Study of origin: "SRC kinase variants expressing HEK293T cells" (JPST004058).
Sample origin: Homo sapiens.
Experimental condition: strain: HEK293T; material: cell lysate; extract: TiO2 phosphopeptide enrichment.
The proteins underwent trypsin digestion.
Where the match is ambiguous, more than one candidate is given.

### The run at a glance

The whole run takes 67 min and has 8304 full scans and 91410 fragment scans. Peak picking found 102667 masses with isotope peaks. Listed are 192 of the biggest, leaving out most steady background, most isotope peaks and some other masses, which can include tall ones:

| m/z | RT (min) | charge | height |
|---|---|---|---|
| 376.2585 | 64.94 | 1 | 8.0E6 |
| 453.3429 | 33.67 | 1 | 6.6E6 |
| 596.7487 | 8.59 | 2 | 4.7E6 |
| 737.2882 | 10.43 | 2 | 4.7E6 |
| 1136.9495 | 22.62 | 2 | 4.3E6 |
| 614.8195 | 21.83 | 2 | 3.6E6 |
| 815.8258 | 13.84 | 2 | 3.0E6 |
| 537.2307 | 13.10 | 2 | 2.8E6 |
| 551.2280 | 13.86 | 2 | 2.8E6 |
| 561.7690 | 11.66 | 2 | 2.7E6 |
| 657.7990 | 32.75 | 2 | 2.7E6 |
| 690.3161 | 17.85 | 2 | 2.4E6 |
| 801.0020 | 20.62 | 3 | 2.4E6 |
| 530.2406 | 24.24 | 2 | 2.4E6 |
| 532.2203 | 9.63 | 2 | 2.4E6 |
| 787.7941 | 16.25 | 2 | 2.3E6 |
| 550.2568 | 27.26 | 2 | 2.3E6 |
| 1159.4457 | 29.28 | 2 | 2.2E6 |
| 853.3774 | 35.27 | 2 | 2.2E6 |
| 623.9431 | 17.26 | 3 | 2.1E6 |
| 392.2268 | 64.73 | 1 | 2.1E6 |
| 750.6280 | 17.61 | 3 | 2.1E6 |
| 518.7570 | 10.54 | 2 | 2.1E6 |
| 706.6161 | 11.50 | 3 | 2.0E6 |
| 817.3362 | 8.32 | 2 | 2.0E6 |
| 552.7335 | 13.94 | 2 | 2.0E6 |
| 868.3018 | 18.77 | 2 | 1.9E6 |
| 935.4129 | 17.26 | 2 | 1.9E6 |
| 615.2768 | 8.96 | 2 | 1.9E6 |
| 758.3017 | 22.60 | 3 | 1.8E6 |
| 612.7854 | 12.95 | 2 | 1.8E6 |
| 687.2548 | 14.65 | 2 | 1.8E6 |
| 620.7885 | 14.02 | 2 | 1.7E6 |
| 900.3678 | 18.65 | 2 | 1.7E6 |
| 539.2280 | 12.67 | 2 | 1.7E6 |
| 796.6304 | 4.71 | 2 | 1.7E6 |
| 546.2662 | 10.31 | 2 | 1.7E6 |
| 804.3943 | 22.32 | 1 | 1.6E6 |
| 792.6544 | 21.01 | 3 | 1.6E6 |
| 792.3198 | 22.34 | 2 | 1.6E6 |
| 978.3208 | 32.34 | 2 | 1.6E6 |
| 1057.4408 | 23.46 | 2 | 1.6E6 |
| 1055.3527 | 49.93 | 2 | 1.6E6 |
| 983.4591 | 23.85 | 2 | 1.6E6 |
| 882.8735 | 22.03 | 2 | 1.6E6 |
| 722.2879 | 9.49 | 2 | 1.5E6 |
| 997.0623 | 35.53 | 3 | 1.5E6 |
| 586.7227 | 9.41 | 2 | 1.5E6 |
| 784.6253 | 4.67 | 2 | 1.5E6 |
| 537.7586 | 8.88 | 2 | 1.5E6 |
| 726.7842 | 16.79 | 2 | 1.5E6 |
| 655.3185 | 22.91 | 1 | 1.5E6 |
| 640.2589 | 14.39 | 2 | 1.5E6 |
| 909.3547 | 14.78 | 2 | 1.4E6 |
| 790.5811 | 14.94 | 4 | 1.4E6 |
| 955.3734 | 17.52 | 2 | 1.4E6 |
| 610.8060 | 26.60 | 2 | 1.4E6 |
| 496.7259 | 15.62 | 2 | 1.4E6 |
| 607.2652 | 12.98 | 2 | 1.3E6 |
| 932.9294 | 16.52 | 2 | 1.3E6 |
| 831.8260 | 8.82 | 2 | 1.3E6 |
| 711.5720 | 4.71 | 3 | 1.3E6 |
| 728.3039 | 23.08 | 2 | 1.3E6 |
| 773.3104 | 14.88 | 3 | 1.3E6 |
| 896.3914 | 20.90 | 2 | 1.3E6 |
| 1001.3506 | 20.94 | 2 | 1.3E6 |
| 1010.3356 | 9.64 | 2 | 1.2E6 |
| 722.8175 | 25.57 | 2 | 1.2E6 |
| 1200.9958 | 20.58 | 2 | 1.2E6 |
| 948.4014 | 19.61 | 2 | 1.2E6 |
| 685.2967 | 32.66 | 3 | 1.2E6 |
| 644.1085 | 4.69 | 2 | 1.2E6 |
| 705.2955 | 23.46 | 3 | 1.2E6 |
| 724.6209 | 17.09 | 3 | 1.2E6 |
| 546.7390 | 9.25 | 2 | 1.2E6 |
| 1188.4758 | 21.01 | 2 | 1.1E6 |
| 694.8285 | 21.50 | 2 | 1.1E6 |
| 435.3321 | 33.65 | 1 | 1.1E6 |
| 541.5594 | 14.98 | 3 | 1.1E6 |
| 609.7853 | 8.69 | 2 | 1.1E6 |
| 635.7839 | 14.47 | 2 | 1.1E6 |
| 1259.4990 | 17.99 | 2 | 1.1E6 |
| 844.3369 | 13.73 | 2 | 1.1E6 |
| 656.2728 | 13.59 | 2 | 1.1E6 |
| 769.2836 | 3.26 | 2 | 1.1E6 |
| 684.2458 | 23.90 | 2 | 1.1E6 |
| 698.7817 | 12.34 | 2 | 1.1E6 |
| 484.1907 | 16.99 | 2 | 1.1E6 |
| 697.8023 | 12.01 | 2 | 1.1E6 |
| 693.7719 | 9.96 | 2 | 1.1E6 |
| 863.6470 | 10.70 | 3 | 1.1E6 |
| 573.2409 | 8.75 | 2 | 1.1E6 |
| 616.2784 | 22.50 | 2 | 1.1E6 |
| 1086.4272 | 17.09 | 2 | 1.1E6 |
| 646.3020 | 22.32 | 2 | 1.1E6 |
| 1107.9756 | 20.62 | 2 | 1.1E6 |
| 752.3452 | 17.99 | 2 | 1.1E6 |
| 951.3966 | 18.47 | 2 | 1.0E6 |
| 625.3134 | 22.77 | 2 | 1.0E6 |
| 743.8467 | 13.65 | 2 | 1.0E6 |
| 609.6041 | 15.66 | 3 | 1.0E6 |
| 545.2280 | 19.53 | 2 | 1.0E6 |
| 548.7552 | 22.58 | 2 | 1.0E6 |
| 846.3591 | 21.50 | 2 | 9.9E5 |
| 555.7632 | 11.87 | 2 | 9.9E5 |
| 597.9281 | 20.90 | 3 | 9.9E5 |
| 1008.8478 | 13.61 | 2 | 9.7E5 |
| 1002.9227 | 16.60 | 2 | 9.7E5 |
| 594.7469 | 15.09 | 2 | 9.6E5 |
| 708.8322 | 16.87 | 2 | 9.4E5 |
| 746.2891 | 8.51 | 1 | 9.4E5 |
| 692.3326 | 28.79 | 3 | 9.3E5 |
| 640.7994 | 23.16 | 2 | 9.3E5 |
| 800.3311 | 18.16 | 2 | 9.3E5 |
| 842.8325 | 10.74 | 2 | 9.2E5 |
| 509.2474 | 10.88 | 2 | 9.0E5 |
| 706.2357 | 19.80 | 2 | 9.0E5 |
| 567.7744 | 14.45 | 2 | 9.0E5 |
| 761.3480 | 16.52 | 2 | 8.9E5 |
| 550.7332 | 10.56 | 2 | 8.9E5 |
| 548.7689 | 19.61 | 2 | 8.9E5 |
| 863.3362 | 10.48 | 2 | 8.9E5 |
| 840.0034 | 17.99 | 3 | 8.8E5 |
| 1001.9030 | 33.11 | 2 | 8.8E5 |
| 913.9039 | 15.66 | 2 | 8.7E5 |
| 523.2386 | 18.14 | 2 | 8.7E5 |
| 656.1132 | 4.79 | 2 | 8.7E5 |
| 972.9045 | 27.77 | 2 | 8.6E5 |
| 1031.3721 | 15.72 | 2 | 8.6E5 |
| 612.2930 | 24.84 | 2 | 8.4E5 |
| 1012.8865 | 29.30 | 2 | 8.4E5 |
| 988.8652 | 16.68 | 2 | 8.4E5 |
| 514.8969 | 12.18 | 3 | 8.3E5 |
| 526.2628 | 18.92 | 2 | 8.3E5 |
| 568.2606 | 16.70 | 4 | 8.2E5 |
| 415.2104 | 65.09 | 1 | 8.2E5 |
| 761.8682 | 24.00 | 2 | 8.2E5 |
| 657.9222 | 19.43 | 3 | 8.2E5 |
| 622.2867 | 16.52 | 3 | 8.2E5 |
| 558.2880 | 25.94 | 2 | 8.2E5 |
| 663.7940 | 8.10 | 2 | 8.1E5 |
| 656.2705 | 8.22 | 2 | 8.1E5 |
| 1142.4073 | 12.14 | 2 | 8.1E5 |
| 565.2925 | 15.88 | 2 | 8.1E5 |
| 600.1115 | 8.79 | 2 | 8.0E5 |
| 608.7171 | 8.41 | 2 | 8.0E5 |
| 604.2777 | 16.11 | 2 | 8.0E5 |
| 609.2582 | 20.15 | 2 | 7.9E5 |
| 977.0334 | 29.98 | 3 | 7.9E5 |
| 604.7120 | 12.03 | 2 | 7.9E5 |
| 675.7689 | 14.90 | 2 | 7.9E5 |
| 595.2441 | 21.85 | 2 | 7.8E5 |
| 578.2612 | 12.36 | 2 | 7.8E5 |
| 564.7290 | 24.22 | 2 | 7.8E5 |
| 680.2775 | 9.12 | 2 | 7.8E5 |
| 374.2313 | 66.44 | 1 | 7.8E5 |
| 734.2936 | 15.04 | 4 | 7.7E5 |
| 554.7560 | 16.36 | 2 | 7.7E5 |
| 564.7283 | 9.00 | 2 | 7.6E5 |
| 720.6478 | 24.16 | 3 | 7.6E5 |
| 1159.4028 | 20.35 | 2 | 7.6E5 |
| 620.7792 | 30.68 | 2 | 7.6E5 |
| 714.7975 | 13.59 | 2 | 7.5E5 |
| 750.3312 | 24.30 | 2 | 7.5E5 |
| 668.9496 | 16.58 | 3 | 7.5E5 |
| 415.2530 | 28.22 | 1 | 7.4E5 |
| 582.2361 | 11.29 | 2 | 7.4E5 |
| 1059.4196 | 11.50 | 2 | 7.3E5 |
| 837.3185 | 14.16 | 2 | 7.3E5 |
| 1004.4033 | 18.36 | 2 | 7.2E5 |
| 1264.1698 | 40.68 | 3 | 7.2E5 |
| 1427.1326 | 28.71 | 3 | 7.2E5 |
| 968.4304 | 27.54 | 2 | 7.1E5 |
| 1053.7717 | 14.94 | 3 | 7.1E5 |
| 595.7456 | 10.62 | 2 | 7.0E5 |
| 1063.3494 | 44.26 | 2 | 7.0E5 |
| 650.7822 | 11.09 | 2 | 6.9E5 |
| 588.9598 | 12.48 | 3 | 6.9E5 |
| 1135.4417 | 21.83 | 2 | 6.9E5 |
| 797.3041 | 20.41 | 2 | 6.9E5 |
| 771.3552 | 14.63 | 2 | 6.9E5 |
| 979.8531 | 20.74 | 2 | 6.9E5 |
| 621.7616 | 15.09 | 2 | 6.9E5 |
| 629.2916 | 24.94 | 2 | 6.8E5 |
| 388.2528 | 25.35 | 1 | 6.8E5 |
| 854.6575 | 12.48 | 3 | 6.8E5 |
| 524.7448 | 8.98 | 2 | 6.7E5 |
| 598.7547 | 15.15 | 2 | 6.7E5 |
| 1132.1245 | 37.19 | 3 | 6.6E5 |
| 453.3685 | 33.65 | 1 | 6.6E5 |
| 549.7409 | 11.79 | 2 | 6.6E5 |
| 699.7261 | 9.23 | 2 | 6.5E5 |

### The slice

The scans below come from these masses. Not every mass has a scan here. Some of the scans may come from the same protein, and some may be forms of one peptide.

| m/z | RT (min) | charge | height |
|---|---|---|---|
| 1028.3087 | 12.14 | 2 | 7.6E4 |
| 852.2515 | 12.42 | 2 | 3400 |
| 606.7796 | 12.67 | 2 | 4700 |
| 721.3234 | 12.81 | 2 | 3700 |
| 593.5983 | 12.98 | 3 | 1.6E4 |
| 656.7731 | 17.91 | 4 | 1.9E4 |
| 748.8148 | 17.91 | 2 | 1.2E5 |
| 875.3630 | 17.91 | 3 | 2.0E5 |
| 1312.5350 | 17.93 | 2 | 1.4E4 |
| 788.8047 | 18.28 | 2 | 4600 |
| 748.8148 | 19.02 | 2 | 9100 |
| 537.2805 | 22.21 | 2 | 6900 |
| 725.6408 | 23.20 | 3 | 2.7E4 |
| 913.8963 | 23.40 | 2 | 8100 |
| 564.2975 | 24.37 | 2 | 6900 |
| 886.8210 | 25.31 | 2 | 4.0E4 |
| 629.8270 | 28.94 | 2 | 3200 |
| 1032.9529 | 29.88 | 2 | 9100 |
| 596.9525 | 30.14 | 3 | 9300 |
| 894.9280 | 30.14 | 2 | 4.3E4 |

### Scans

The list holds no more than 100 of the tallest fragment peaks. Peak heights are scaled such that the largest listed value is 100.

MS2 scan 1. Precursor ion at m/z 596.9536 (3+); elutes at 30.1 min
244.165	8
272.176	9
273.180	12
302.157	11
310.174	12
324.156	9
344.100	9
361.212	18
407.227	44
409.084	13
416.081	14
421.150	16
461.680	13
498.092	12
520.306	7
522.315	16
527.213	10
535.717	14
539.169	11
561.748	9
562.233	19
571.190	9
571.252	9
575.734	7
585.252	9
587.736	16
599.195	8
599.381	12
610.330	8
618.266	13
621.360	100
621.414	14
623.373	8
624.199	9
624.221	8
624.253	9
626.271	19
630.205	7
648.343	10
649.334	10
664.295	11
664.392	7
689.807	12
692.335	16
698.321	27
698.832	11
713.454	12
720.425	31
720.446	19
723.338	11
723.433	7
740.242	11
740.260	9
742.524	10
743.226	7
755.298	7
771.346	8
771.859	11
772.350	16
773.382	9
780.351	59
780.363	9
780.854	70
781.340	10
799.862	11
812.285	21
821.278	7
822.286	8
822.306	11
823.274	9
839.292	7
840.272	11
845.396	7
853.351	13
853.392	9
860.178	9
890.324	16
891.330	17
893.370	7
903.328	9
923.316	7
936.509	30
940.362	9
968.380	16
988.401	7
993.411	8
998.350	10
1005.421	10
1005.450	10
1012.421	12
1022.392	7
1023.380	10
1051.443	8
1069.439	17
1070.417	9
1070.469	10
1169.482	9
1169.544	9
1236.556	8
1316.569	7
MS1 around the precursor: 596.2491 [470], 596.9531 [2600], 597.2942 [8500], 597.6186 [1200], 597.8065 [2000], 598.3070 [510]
Ion assignments: 244.165 [y2+], 407.227 [y3+], 520.306 [y4+], 621.360 [y5+], 720.425 [y6+], 936.509 [y8+], 1236.556 [y10+], 780.351 [y13++], 610.330 [b6+], 853.351 [b7+], 968.380 [b8+], 1069.439 [b9+], 771.346 [y13-H2O++], 310.174 [b3-NH3+], 575.734 [b10-H2O++], 626.271 [b11-H2O++], 324.156 [int. PPE], 743.226 [int. PEGY[Phospho]DT], 780.854 [y13++ iso1]
Peptide: TKPPEGY[Phospho]DTVTLYPK [confident]
From: PDZ and LIM domain protein 3 (PDLIM3, Q53GG5)

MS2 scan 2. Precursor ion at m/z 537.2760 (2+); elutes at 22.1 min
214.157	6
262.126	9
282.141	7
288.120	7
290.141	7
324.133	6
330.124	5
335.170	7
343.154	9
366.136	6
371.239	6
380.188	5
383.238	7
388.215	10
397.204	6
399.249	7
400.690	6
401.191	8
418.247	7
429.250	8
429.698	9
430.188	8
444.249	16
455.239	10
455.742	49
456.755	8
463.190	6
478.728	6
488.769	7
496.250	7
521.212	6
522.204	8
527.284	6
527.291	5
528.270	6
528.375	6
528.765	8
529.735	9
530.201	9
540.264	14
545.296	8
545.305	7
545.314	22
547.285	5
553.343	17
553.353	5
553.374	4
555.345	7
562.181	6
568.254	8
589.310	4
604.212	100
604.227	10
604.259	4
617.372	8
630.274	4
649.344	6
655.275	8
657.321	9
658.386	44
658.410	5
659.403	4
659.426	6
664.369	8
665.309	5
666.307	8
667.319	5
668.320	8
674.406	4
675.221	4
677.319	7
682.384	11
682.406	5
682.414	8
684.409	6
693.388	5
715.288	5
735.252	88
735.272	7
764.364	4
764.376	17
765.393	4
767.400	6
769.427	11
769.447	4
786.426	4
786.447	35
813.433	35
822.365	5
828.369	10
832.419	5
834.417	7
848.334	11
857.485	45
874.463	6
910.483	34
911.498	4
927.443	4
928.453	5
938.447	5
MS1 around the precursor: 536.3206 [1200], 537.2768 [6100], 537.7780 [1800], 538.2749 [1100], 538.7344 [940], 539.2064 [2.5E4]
Ion assignments: 553.343 [y5+], 682.384 [y6+], 813.433 [y7+], 910.483 [y8+], 455.742 [y8++], 521.212 [b4+], 715.288 [b6+], 828.369 [b7+], 927.443 [b8+], 664.369 [y6-H2O+], 528.270 [parent-H2O++], 528.765 [parent-NH3++]
Peptide: YPMEHGIVK [confident]
From: Alpha-centractin (ACTR1A, P61163)

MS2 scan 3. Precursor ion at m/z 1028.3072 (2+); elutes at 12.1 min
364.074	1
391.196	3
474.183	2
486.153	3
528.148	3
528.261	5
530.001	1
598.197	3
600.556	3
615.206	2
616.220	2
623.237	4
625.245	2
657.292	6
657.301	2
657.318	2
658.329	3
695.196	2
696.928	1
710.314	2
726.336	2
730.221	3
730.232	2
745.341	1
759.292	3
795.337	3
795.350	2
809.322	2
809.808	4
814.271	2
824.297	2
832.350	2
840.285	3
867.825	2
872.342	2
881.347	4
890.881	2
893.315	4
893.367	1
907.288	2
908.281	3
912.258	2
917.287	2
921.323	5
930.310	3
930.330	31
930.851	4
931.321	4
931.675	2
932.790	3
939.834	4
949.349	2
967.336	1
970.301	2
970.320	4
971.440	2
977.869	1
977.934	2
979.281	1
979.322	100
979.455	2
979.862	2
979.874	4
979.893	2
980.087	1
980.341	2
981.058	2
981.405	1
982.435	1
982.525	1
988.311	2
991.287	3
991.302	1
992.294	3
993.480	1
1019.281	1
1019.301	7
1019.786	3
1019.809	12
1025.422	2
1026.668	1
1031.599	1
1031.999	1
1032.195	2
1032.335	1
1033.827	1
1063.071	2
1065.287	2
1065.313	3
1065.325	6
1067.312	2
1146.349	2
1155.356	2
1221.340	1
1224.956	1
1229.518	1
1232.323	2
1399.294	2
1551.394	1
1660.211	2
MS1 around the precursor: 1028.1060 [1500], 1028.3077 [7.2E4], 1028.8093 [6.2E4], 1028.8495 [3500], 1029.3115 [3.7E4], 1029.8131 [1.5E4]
Ion assignments: 486.153 [y4+], 615.206 [y5+], 730.232 [y6+], 1065.313 [y9+], 1232.323 [y10+], 1399.294 [y11+], 391.196 [b3+], 528.261 [b4+], 657.301 [b5+], 824.297 [b6+], 991.302 [b7+], 907.288 [b14++], 967.336 [y9-H3PO4+], 893.315 [b7-H3PO4+], 979.322 [parent-H3PO4++], 1019.301 [parent-H2O++], 1019.786 [parent-NH3++], 695.196 [int. PGT[Phospho]DED], 1019.809 [parent-H2O++ iso1]
Peptide: KFDHES[Phospho]S[Phospho]PGT[Phospho]DEDKS[Phospho]G [leaning]
From: Peptidyl-prolyl cis-trans isomerase G (PPIG, Q13427), if the peptide is right

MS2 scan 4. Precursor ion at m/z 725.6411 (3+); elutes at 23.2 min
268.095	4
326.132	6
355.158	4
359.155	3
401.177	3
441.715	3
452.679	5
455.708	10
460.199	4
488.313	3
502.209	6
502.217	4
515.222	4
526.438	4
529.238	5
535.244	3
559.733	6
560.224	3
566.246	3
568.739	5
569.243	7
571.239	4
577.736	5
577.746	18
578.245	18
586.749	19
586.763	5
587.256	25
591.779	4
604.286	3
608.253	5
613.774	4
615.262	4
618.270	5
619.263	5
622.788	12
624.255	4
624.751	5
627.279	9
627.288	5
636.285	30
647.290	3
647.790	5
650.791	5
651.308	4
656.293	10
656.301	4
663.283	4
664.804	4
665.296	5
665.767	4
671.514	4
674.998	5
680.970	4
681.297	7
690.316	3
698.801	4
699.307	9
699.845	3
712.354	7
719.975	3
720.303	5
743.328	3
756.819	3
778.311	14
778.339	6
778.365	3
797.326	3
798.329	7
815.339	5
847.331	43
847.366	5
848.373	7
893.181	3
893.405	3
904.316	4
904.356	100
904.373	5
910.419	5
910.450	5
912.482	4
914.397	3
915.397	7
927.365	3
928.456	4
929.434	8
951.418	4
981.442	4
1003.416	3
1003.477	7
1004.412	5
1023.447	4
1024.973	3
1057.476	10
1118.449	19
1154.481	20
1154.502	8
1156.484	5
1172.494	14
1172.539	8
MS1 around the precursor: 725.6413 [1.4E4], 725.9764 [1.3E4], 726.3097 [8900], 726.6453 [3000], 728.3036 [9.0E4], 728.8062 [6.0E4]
Ion assignments: nothing assigned
Peptide: none found

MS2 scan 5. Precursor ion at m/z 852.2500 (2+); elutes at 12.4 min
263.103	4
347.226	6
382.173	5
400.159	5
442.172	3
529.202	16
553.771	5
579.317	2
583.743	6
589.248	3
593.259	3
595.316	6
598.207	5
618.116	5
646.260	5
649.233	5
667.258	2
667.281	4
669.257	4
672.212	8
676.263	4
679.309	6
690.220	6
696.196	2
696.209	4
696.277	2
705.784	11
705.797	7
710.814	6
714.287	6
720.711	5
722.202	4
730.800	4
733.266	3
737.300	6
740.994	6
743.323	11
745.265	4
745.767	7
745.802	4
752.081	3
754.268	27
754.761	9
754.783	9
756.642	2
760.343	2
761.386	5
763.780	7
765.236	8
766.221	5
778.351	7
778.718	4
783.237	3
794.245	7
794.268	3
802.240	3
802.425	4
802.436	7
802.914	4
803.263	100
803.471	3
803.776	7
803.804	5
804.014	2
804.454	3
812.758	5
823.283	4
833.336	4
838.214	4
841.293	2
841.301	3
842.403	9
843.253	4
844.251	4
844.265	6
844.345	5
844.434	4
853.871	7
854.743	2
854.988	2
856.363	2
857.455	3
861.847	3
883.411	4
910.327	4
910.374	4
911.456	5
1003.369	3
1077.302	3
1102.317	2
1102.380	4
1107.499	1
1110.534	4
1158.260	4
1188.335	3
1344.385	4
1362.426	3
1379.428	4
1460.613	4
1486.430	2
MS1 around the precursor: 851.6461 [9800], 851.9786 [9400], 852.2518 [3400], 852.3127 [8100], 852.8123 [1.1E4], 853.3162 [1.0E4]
Ion assignments: 841.301 [y7+], 778.718 [y12++], 263.103 [b2+], 400.159 [b3+], 529.202 [b4+], 696.196 [b5+], 589.248 [y5-H3PO4+], 646.260 [y6-H3PO4+], 743.323 [y7-H3PO4+], 823.283 [y7-H2O+], 910.327 [y8-H3PO4+], 1077.302 [y9-H3PO4+], 1158.260 [y9-NH3+], 672.212 [y11-H3PO4++], 765.236 [b6-H3PO4+], 1344.385 [b11-H3PO4+], 803.263 [parent-H3PO4++], 843.253 [parent-H2O++]
Peptide: FDHES[Phospho]S[Phospho]PGT[Phospho]DEDK [confident]
From: Peptidyl-prolyl cis-trans isomerase G (PPIG, Q13427)

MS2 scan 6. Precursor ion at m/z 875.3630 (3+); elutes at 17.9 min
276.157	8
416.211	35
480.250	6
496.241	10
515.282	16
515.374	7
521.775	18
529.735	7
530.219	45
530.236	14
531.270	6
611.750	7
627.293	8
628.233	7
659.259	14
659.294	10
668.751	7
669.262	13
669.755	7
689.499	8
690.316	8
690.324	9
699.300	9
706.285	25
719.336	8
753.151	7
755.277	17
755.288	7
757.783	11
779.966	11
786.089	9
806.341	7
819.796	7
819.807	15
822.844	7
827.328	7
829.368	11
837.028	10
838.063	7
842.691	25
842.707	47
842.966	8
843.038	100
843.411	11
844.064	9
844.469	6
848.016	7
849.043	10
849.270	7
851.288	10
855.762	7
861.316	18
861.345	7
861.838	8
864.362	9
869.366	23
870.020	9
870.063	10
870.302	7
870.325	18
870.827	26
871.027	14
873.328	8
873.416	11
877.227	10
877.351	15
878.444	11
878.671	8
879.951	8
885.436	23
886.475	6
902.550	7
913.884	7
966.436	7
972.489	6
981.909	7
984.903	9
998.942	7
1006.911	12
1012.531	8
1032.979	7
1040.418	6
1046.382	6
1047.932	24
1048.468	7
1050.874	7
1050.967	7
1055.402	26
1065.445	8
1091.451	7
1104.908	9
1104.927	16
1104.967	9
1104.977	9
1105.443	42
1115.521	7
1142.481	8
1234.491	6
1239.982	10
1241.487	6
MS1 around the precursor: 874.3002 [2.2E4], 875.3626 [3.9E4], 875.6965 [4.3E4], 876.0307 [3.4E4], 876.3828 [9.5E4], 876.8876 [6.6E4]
Ion assignments: 416.211 [y4+], 515.282 [y5+], 885.436 [y9+], 1115.521 [y11+], 1047.932 [y19++], 1105.443 [y20++], 1234.491 [y22++], 530.219 [b4+], 659.259 [b5+], 669.262 [b10++], 755.277 [b12++], 819.796 [b13++], 870.325 [b14++], 1055.402 [b18++], 1104.927 [b19++], 627.293 [y6-NH3+], 861.345 [y16-H2O++], 861.838 [y16-NH3++], 998.942 [y19-H3PO4++], 706.285 [b12-H3PO4++], 861.316 [b14-H2O++], 1046.382 [b18-H2O++], 842.707 [parent-H3PO4+++], 869.366 [parent-H2O+++], 843.038 [parent-H3PO4+++ iso1], 870.827 [b14++ iso1]
Peptide: REEDEPEERS[Phospho]GDETPGSEVPGDK [fairly confident]
From: Heterogeneous nuclear ribonucleoprotein U-like protein 2 (HNRNPUL2, Q1KMD3)

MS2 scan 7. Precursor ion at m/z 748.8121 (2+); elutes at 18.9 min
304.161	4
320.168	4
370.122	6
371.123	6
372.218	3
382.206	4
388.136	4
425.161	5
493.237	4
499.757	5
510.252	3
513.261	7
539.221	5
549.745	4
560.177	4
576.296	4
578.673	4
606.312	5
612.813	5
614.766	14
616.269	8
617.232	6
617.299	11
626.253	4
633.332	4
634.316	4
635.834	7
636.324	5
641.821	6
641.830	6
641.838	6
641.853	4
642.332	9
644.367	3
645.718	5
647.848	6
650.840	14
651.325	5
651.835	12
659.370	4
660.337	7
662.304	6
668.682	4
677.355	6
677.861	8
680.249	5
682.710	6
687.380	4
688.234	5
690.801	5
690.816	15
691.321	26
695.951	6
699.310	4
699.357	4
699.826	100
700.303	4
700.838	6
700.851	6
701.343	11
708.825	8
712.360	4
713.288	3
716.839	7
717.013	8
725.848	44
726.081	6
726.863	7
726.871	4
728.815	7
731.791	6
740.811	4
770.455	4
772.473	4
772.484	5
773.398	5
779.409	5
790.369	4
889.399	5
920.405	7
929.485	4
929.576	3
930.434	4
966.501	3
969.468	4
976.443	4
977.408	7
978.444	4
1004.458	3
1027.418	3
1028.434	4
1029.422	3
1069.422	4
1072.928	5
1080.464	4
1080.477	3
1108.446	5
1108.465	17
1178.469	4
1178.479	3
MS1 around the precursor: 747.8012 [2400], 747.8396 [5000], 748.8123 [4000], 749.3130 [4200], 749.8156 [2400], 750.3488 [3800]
Ion assignments: 372.218 [y3+], 539.221 [y4+], 626.253 [y5+], 713.288 [y6+], 320.168 [b2+], 773.398 [b7-H3PO4+], 1027.418 [b9-H3PO4+], 699.826 [parent-H3PO4++]
Peptide: RYPSS[Phospho]ISSS[Phospho]PQK [doubtful]; else RYPS[Phospho]SISSS[Phospho]PQK [doubtful]; else RYPSSIS[Phospho]SS[Phospho]PQK [doubtful]
From: Ubiquitin-associated protein 2-like (UBAP2L, Q14157), if the peptide is right

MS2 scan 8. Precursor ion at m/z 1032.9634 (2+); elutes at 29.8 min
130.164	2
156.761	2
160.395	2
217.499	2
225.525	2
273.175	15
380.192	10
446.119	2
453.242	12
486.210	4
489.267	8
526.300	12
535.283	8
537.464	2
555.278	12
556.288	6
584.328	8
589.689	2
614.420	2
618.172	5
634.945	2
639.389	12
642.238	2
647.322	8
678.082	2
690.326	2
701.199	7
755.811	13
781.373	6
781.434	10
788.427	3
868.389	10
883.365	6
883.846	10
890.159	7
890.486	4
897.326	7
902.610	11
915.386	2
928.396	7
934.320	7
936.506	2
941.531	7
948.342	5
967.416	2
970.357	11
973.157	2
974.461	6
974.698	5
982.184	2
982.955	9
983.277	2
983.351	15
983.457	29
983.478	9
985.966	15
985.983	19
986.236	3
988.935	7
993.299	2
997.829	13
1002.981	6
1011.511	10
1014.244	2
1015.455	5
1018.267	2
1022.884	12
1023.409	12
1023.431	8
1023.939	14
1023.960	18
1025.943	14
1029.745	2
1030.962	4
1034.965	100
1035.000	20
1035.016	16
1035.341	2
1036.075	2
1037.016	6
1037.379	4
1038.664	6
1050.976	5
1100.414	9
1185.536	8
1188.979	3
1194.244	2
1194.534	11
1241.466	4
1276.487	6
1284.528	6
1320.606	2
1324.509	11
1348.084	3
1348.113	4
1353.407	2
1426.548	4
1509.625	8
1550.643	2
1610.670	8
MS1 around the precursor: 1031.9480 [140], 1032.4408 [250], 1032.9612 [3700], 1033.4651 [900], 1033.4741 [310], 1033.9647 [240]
Ion assignments: 897.326 [y8+], 1241.466 [y12+], 1426.548 [y14+], 1610.670 [y16+], 526.300 [b6+], 639.389 [b7+], 967.416 [y20-H2O++], 1023.960 [parent-H2O++]
Peptide: LQGVGALGQAASDNS[Phospho]GPEDAK [leaning]; else LQGVGALGQAAS[Phospho]DNSGPEDAK [doubtful]
From: BOS complex subunit NOMO2 (NOMO2, Q5JPE7) (or a close relative)

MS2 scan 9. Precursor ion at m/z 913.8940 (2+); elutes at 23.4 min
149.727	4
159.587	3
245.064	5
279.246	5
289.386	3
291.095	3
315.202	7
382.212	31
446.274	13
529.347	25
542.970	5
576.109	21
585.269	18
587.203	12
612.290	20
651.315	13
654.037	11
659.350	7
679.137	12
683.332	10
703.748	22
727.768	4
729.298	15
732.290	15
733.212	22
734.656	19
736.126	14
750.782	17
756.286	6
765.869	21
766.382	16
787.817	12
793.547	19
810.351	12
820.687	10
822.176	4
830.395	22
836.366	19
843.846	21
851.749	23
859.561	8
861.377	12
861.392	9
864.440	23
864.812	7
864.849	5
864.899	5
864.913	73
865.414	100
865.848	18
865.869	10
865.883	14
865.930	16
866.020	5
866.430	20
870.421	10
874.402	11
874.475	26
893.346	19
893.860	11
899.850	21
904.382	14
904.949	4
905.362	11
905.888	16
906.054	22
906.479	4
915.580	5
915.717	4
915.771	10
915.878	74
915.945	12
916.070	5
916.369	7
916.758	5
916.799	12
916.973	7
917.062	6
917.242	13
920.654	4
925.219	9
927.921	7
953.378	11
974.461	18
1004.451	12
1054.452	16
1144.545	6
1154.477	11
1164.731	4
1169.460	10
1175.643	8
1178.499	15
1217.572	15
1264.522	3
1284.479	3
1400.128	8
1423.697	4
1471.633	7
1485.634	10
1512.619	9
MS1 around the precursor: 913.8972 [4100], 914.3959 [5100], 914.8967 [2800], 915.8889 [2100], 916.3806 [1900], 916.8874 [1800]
Ion assignments: 315.202 [y3+], 874.402 [y8+], 1144.545 [y11+], 765.869 [y14++], 830.395 [y15++], 953.378 [b8+], 1169.460 [b10+], 1284.479 [b11+], 585.269 [b5-H3PO4+], 1485.634 [b14-H3PO4+], 864.899 [parent-H3PO4++]
Peptide: S[Phospho]ETRENGVTDDLDAPK [fairly confident]
From: ATP-dependent RNA helicase DDX50 (DDX50, Q9BQ39)

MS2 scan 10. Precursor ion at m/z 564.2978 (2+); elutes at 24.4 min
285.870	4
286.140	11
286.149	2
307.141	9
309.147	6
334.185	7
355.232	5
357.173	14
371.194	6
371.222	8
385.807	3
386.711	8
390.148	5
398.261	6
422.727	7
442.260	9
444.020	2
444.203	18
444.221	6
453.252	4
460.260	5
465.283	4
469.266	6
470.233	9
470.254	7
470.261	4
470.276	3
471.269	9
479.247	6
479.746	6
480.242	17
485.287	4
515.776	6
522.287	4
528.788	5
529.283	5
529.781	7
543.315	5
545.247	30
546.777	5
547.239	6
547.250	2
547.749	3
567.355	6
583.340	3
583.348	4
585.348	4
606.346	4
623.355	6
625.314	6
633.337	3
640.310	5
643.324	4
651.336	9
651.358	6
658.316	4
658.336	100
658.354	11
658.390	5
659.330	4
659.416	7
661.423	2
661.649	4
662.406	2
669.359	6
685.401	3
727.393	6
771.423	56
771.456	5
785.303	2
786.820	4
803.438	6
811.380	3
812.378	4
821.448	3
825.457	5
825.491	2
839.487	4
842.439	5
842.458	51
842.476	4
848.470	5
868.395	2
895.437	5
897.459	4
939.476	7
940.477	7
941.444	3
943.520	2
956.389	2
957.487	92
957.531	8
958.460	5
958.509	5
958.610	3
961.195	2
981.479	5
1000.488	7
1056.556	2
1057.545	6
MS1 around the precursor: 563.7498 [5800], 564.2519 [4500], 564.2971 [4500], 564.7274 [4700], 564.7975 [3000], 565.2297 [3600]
Ion assignments: 307.141 [y2+], 444.203 [y3+], 545.247 [y4+], 658.336 [y5+], 771.423 [y6+], 842.458 [y7+], 957.487 [y8+], 479.247 [y8++], 1056.556 [y9+], 528.788 [y9++], 286.140 [b3+], 357.173 [b4+], 470.261 [b5+], 583.348 [b6+], 821.448 [b8+], 981.479 [b9+], 939.476 [y8-H2O+], 470.233 [y8-H2O++], 803.438 [b8-H2O+], 465.283 [int. LLTH], 479.746 [y8++ iso1], 940.477 [y8-H2O+ iso1]
Peptide: AVDALLTHC[Carbamidomethyl]K [confident]
From: Ribosomal L1 domain-containing protein 1 (RSL1D1, O76021)

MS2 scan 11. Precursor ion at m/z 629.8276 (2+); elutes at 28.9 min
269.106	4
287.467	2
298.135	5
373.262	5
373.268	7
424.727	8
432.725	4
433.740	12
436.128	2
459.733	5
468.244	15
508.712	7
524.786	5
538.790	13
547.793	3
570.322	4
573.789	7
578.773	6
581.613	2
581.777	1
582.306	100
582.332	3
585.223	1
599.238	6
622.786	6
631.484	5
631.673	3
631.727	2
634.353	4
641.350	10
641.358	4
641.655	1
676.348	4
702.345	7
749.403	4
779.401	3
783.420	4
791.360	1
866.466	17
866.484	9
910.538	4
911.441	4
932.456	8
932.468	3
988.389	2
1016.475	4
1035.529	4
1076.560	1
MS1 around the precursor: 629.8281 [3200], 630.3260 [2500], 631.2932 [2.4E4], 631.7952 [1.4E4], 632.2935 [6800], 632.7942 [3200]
Ion assignments: 702.345 [y6+], 932.456 [y8+], 783.420 [b7+]
Peptide: VQVMVPEAETR [tentative]
From: BOS complex subunit NOMO2 (NOMO2, Q5JPE7) (or a close relative), if the peptide is right

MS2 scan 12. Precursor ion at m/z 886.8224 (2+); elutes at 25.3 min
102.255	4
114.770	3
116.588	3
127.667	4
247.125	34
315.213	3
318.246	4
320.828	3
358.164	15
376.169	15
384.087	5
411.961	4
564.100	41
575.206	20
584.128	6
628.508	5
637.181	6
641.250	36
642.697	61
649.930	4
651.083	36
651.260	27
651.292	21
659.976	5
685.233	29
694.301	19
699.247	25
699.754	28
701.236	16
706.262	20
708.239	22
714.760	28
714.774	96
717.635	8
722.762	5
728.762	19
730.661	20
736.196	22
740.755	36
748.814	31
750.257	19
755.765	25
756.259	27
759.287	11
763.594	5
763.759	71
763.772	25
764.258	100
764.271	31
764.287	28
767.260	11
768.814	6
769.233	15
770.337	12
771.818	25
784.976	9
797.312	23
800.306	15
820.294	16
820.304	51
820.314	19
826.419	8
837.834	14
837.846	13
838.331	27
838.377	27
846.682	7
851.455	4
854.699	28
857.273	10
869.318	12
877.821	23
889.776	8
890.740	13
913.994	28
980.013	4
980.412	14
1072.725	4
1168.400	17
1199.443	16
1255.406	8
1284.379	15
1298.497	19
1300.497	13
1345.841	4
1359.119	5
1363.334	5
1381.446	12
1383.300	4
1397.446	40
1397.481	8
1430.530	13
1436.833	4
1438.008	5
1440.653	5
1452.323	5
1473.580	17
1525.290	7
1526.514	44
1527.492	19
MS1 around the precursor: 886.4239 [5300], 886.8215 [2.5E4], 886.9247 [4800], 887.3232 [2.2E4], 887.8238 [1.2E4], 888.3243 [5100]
Ion assignments: 247.125 [y2+], 376.169 [y3+], 1284.379 [b11+], 642.697 [b11++], 1397.481 [b12+], 699.247 [b12++], 1526.514 [b13+], 763.759 [b13++], 820.304 [b14++], 358.164 [y3-H2O+], 1381.446 [y11-H2O+], 651.260 [y11-H3PO4++], 1473.580 [y13-H3PO4+], 869.318 [b8-H3PO4+], 714.774 [b13-H3PO4++], 837.834 [parent-H3PO4++], 877.821 [parent-H2O++], 699.754 [b12++ iso1], 764.258 [b13++ iso1], 838.331 [parent-H3PO4++ iso1]
Peptide: NSATC[Carbamidomethyl]HS[Phospho]EDSDLEID [doubtful]; else NSAT[Phospho]C[Carbamidomethyl]HSEDSDLEID [doubtful]; else NSATC[Carbamidomethyl]HSEDS[Phospho]DLEID [doubtful]; else NS[Phospho]ATC[Carbamidomethyl]HSEDSDLEID [doubtful]
From: Phosducin-like protein (PDCL, Q13371)

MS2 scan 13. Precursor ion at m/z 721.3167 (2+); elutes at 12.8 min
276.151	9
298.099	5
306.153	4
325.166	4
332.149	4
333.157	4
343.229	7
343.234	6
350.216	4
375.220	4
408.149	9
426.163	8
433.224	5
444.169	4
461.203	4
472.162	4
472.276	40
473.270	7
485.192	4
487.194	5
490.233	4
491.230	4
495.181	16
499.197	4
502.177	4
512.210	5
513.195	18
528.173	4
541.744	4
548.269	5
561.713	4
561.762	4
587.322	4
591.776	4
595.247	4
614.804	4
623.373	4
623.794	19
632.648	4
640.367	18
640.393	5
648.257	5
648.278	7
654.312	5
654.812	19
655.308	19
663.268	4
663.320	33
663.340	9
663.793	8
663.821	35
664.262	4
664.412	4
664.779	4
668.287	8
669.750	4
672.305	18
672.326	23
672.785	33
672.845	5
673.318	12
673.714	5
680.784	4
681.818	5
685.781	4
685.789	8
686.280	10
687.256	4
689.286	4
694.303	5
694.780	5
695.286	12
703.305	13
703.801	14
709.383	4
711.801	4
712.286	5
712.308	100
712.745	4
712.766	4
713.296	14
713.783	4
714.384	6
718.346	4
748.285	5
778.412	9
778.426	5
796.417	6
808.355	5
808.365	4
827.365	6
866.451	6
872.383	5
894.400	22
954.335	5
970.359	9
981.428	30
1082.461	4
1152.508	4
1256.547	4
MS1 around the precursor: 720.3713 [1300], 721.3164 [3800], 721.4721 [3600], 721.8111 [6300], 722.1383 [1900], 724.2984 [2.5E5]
Ion assignments: 276.151 [y2+], 375.220 [y3+], 472.276 [y4+], 640.367 [y6+], 894.400 [y8+], 981.428 [y9+], 1082.461 [y10+], 541.744 [y10++], 1256.547 [y12+], 461.203 [b5+], 970.359 [b10+], 709.383 [y7-H3PO4+], 796.417 [y8-H3PO4+], 648.278 [y13-H2O++], 444.169 [b5-NH3+], 872.383 [b10-H3PO4+], 672.326 [parent-H3PO4++], 712.308 [parent-H2O++]
Peptide: QGSSTSSS[Phospho]PAPVEK [fairly confident]; else QGSSTSS[Phospho]SPAPVEK [doubtful]
From: Protein MON2 homolog (MON2, Q7Z3U7)

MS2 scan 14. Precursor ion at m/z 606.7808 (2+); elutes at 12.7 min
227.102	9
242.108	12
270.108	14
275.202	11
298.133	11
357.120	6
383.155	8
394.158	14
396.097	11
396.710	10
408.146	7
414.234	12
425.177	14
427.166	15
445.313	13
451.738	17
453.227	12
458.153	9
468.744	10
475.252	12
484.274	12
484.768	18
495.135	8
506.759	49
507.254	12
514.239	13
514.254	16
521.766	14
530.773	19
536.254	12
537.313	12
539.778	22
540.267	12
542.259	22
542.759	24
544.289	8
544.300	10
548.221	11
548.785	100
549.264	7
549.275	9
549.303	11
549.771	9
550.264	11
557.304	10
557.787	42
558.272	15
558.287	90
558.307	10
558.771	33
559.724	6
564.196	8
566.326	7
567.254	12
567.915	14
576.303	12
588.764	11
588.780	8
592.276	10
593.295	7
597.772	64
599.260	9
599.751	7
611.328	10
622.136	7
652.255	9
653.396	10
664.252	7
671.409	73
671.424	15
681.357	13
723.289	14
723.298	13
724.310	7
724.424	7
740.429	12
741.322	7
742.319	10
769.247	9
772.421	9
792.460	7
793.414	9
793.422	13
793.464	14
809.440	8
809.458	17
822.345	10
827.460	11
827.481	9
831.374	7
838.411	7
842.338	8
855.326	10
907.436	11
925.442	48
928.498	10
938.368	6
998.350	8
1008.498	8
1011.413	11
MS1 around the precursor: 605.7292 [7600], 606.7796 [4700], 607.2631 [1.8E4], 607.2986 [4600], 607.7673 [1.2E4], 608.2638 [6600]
Ion assignments: 275.202 [y2+], 445.313 [y4+], 671.409 [y6+], 838.411 [y7+], 925.442 [y8+], 542.259 [y10++], 938.368 [b9+], 653.396 [y6-H2O+], 740.429 [y7-H3PO4+], 827.460 [y8-H3PO4+], 907.436 [y8-H2O+], 414.234 [y8-H3PO4++], 928.498 [y9-H3PO4+], 270.108 [b3-H2O+], 557.787 [parent-H3PO4++], 597.772 [parent-H2O++], 542.759 [y10++ iso1]
Peptide: [Acetyl]-SGTSS[Phospho]PEAVKK [confident]
From: Protein MON2 homolog (MON2, Q7Z3U7)

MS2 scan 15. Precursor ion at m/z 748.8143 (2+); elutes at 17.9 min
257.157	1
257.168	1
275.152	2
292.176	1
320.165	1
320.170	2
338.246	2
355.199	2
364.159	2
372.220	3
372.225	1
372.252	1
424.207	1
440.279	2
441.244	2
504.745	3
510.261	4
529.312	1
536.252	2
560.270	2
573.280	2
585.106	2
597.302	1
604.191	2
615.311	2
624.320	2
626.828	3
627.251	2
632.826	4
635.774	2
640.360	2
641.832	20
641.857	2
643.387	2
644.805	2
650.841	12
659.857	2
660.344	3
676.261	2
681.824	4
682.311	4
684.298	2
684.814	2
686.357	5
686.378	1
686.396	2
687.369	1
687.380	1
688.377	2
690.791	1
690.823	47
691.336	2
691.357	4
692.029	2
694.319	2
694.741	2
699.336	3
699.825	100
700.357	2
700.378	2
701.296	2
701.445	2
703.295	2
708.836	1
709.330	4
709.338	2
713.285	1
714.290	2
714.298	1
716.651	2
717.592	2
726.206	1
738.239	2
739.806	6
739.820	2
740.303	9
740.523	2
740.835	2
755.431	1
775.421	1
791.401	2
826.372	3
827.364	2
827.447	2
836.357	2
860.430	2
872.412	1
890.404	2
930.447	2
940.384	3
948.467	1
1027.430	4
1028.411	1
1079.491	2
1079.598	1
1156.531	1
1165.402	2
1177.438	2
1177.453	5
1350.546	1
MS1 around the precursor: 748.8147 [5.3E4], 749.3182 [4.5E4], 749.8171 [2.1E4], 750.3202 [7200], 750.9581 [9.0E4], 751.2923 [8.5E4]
Ion assignments: 372.225 [y3+], 713.285 [y6+], 826.372 [y7+], 1177.453 [y10+], 320.170 [b2+], 355.199 [y3-NH3+], 441.244 [y4-H3PO4+], 615.311 [y6-H3PO4+], 1079.491 [y10-H3PO4+], 573.280 [b5-H3PO4+], 686.357 [b6-H3PO4+], 860.430 [b8-H3PO4+], 940.384 [b8-H2O+], 1027.430 [b9-H3PO4+], 292.176 [a2+], 699.825 [parent-H3PO4++], 739.806 [parent-H2O++], 740.303 [parent-NH3++]
Peptide: RYPSS[Phospho]ISSS[Phospho]PQK [tentative]; else RYPS[Phospho]SISSS[Phospho]PQK [doubtful]; else RYPSS[Phospho]ISS[Phospho]SPQK [doubtful]
From: Ubiquitin-associated protein 2-like (UBAP2L, Q14157), if the peptide is right

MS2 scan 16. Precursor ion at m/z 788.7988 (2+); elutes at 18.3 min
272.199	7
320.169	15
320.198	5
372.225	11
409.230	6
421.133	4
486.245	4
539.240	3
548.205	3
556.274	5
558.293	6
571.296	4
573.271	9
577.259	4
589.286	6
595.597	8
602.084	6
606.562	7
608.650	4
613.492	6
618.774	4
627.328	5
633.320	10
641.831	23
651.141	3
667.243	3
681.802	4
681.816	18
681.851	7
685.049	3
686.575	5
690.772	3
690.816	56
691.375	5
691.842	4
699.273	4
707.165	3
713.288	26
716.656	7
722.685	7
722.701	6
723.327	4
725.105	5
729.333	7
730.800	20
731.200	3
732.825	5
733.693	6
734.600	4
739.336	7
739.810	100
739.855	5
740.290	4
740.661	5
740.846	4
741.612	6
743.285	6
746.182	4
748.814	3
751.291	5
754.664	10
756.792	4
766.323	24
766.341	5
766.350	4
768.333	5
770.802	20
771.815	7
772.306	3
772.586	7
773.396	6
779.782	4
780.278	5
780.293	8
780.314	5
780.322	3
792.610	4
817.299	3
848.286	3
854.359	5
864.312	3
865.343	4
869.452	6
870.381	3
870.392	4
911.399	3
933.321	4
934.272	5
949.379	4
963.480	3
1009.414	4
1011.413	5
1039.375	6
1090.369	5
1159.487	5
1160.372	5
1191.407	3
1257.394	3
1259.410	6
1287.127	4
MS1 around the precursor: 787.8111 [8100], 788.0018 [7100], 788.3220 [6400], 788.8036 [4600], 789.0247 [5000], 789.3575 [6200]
Ion assignments: 372.225 [y3+], 713.288 [y6+], 1160.372 [y9+], 320.169 [b2+], 864.312 [b6+], 486.245 [b4-H3PO4+], 766.323 [b6-H3PO4+], 933.321 [b7-H2O+], 739.810 [parent-H3PO4++], 779.782 [parent-H2O++], 780.278 [parent-NH3++]
Peptide: RYPS[Phospho]S[Phospho]ISSS[Phospho]PQK [tentative]; else RYPS[Phospho]S[Phospho]IS[Phospho]SSPQK [doubtful]; else RYPS[Phospho]S[Phospho]ISS[Phospho]SPQK [doubtful]; else RYPS[Phospho]SISS[Phospho]S[Phospho]PQK [doubtful]
From: Ubiquitin-associated protein 2-like (UBAP2L, Q14157), if the peptide is right

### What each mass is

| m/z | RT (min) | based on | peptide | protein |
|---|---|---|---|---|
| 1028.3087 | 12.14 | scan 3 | KFDHES[Phospho]S[Phospho]PGT[Phospho]DEDKS[Phospho]G (uncertain) | PPIG, if the peptide is right |
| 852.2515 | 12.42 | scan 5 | FDHES[Phospho]S[Phospho]PGT[Phospho]DEDK | PPIG |
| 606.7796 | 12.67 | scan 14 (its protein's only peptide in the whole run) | [Acetyl]-SGTSS[Phospho]PEAVKK | MON2 (rests on one peptide) |
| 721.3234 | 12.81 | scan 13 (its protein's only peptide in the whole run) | QGSSTSSS[Phospho]PAPVEK (site uncertain) | MON2 (rests on one peptide) |
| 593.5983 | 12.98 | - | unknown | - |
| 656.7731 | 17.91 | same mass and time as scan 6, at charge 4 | REEDEPEERS[Phospho]GDETPGSEVPGDK | HNRNPUL2 |
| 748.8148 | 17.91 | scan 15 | RYPSS[Phospho]ISSS[Phospho]PQK (only a guess) | UBAP2L, if the peptide is right |
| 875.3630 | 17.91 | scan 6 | REEDEPEERS[Phospho]GDETPGSEVPGDK | HNRNPUL2 |
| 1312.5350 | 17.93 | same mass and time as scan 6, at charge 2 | REEDEPEERS[Phospho]GDETPGSEVPGDK | HNRNPUL2 |
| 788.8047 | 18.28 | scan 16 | RYPS[Phospho]S[Phospho]ISSS[Phospho]PQK (only a guess) | UBAP2L, if the peptide is right |
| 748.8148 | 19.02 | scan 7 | RYPSS[Phospho]ISSS[Phospho]PQK (only a guess) | UBAP2L, if the peptide is right |
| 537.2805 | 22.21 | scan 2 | YPMEHGIVK | ACTR1A |
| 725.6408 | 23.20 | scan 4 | unknown | - |
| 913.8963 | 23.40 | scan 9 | S[Phospho]ETRENGVTDDLDAPK | DDX50 |
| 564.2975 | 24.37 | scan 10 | AVDALLTHC[Carbamidomethyl]K | RSL1D1 |
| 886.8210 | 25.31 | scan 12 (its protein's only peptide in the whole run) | NSATC[Carbamidomethyl]HS[Phospho]EDSDLEID (site uncertain) | PDCL (rests on one peptide) |
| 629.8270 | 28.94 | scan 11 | VQVMVPEAETR (only a guess) | NOMO2 (or a close relative), if the peptide is right |
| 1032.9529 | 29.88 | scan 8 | LQGVGALGQAASDNS[Phospho]GPEDAK (site uncertain) | NOMO2 (or a close relative) |
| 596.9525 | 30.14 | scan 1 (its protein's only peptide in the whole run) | TKPPEGY[Phospho]DTVTLYPK | PDLIM3 (rests on one peptide) |
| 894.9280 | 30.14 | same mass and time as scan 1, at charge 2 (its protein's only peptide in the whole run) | TKPPEGY[Phospho]DTVTLYPK | PDLIM3 (rests on one peptide) |

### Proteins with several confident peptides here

- Scans 13 and 14: 2 peptides of Protein MON2 homolog (MON2, Q7Z3U7). These scans cover residues 2-12 and 291-304 of its 1717 residues.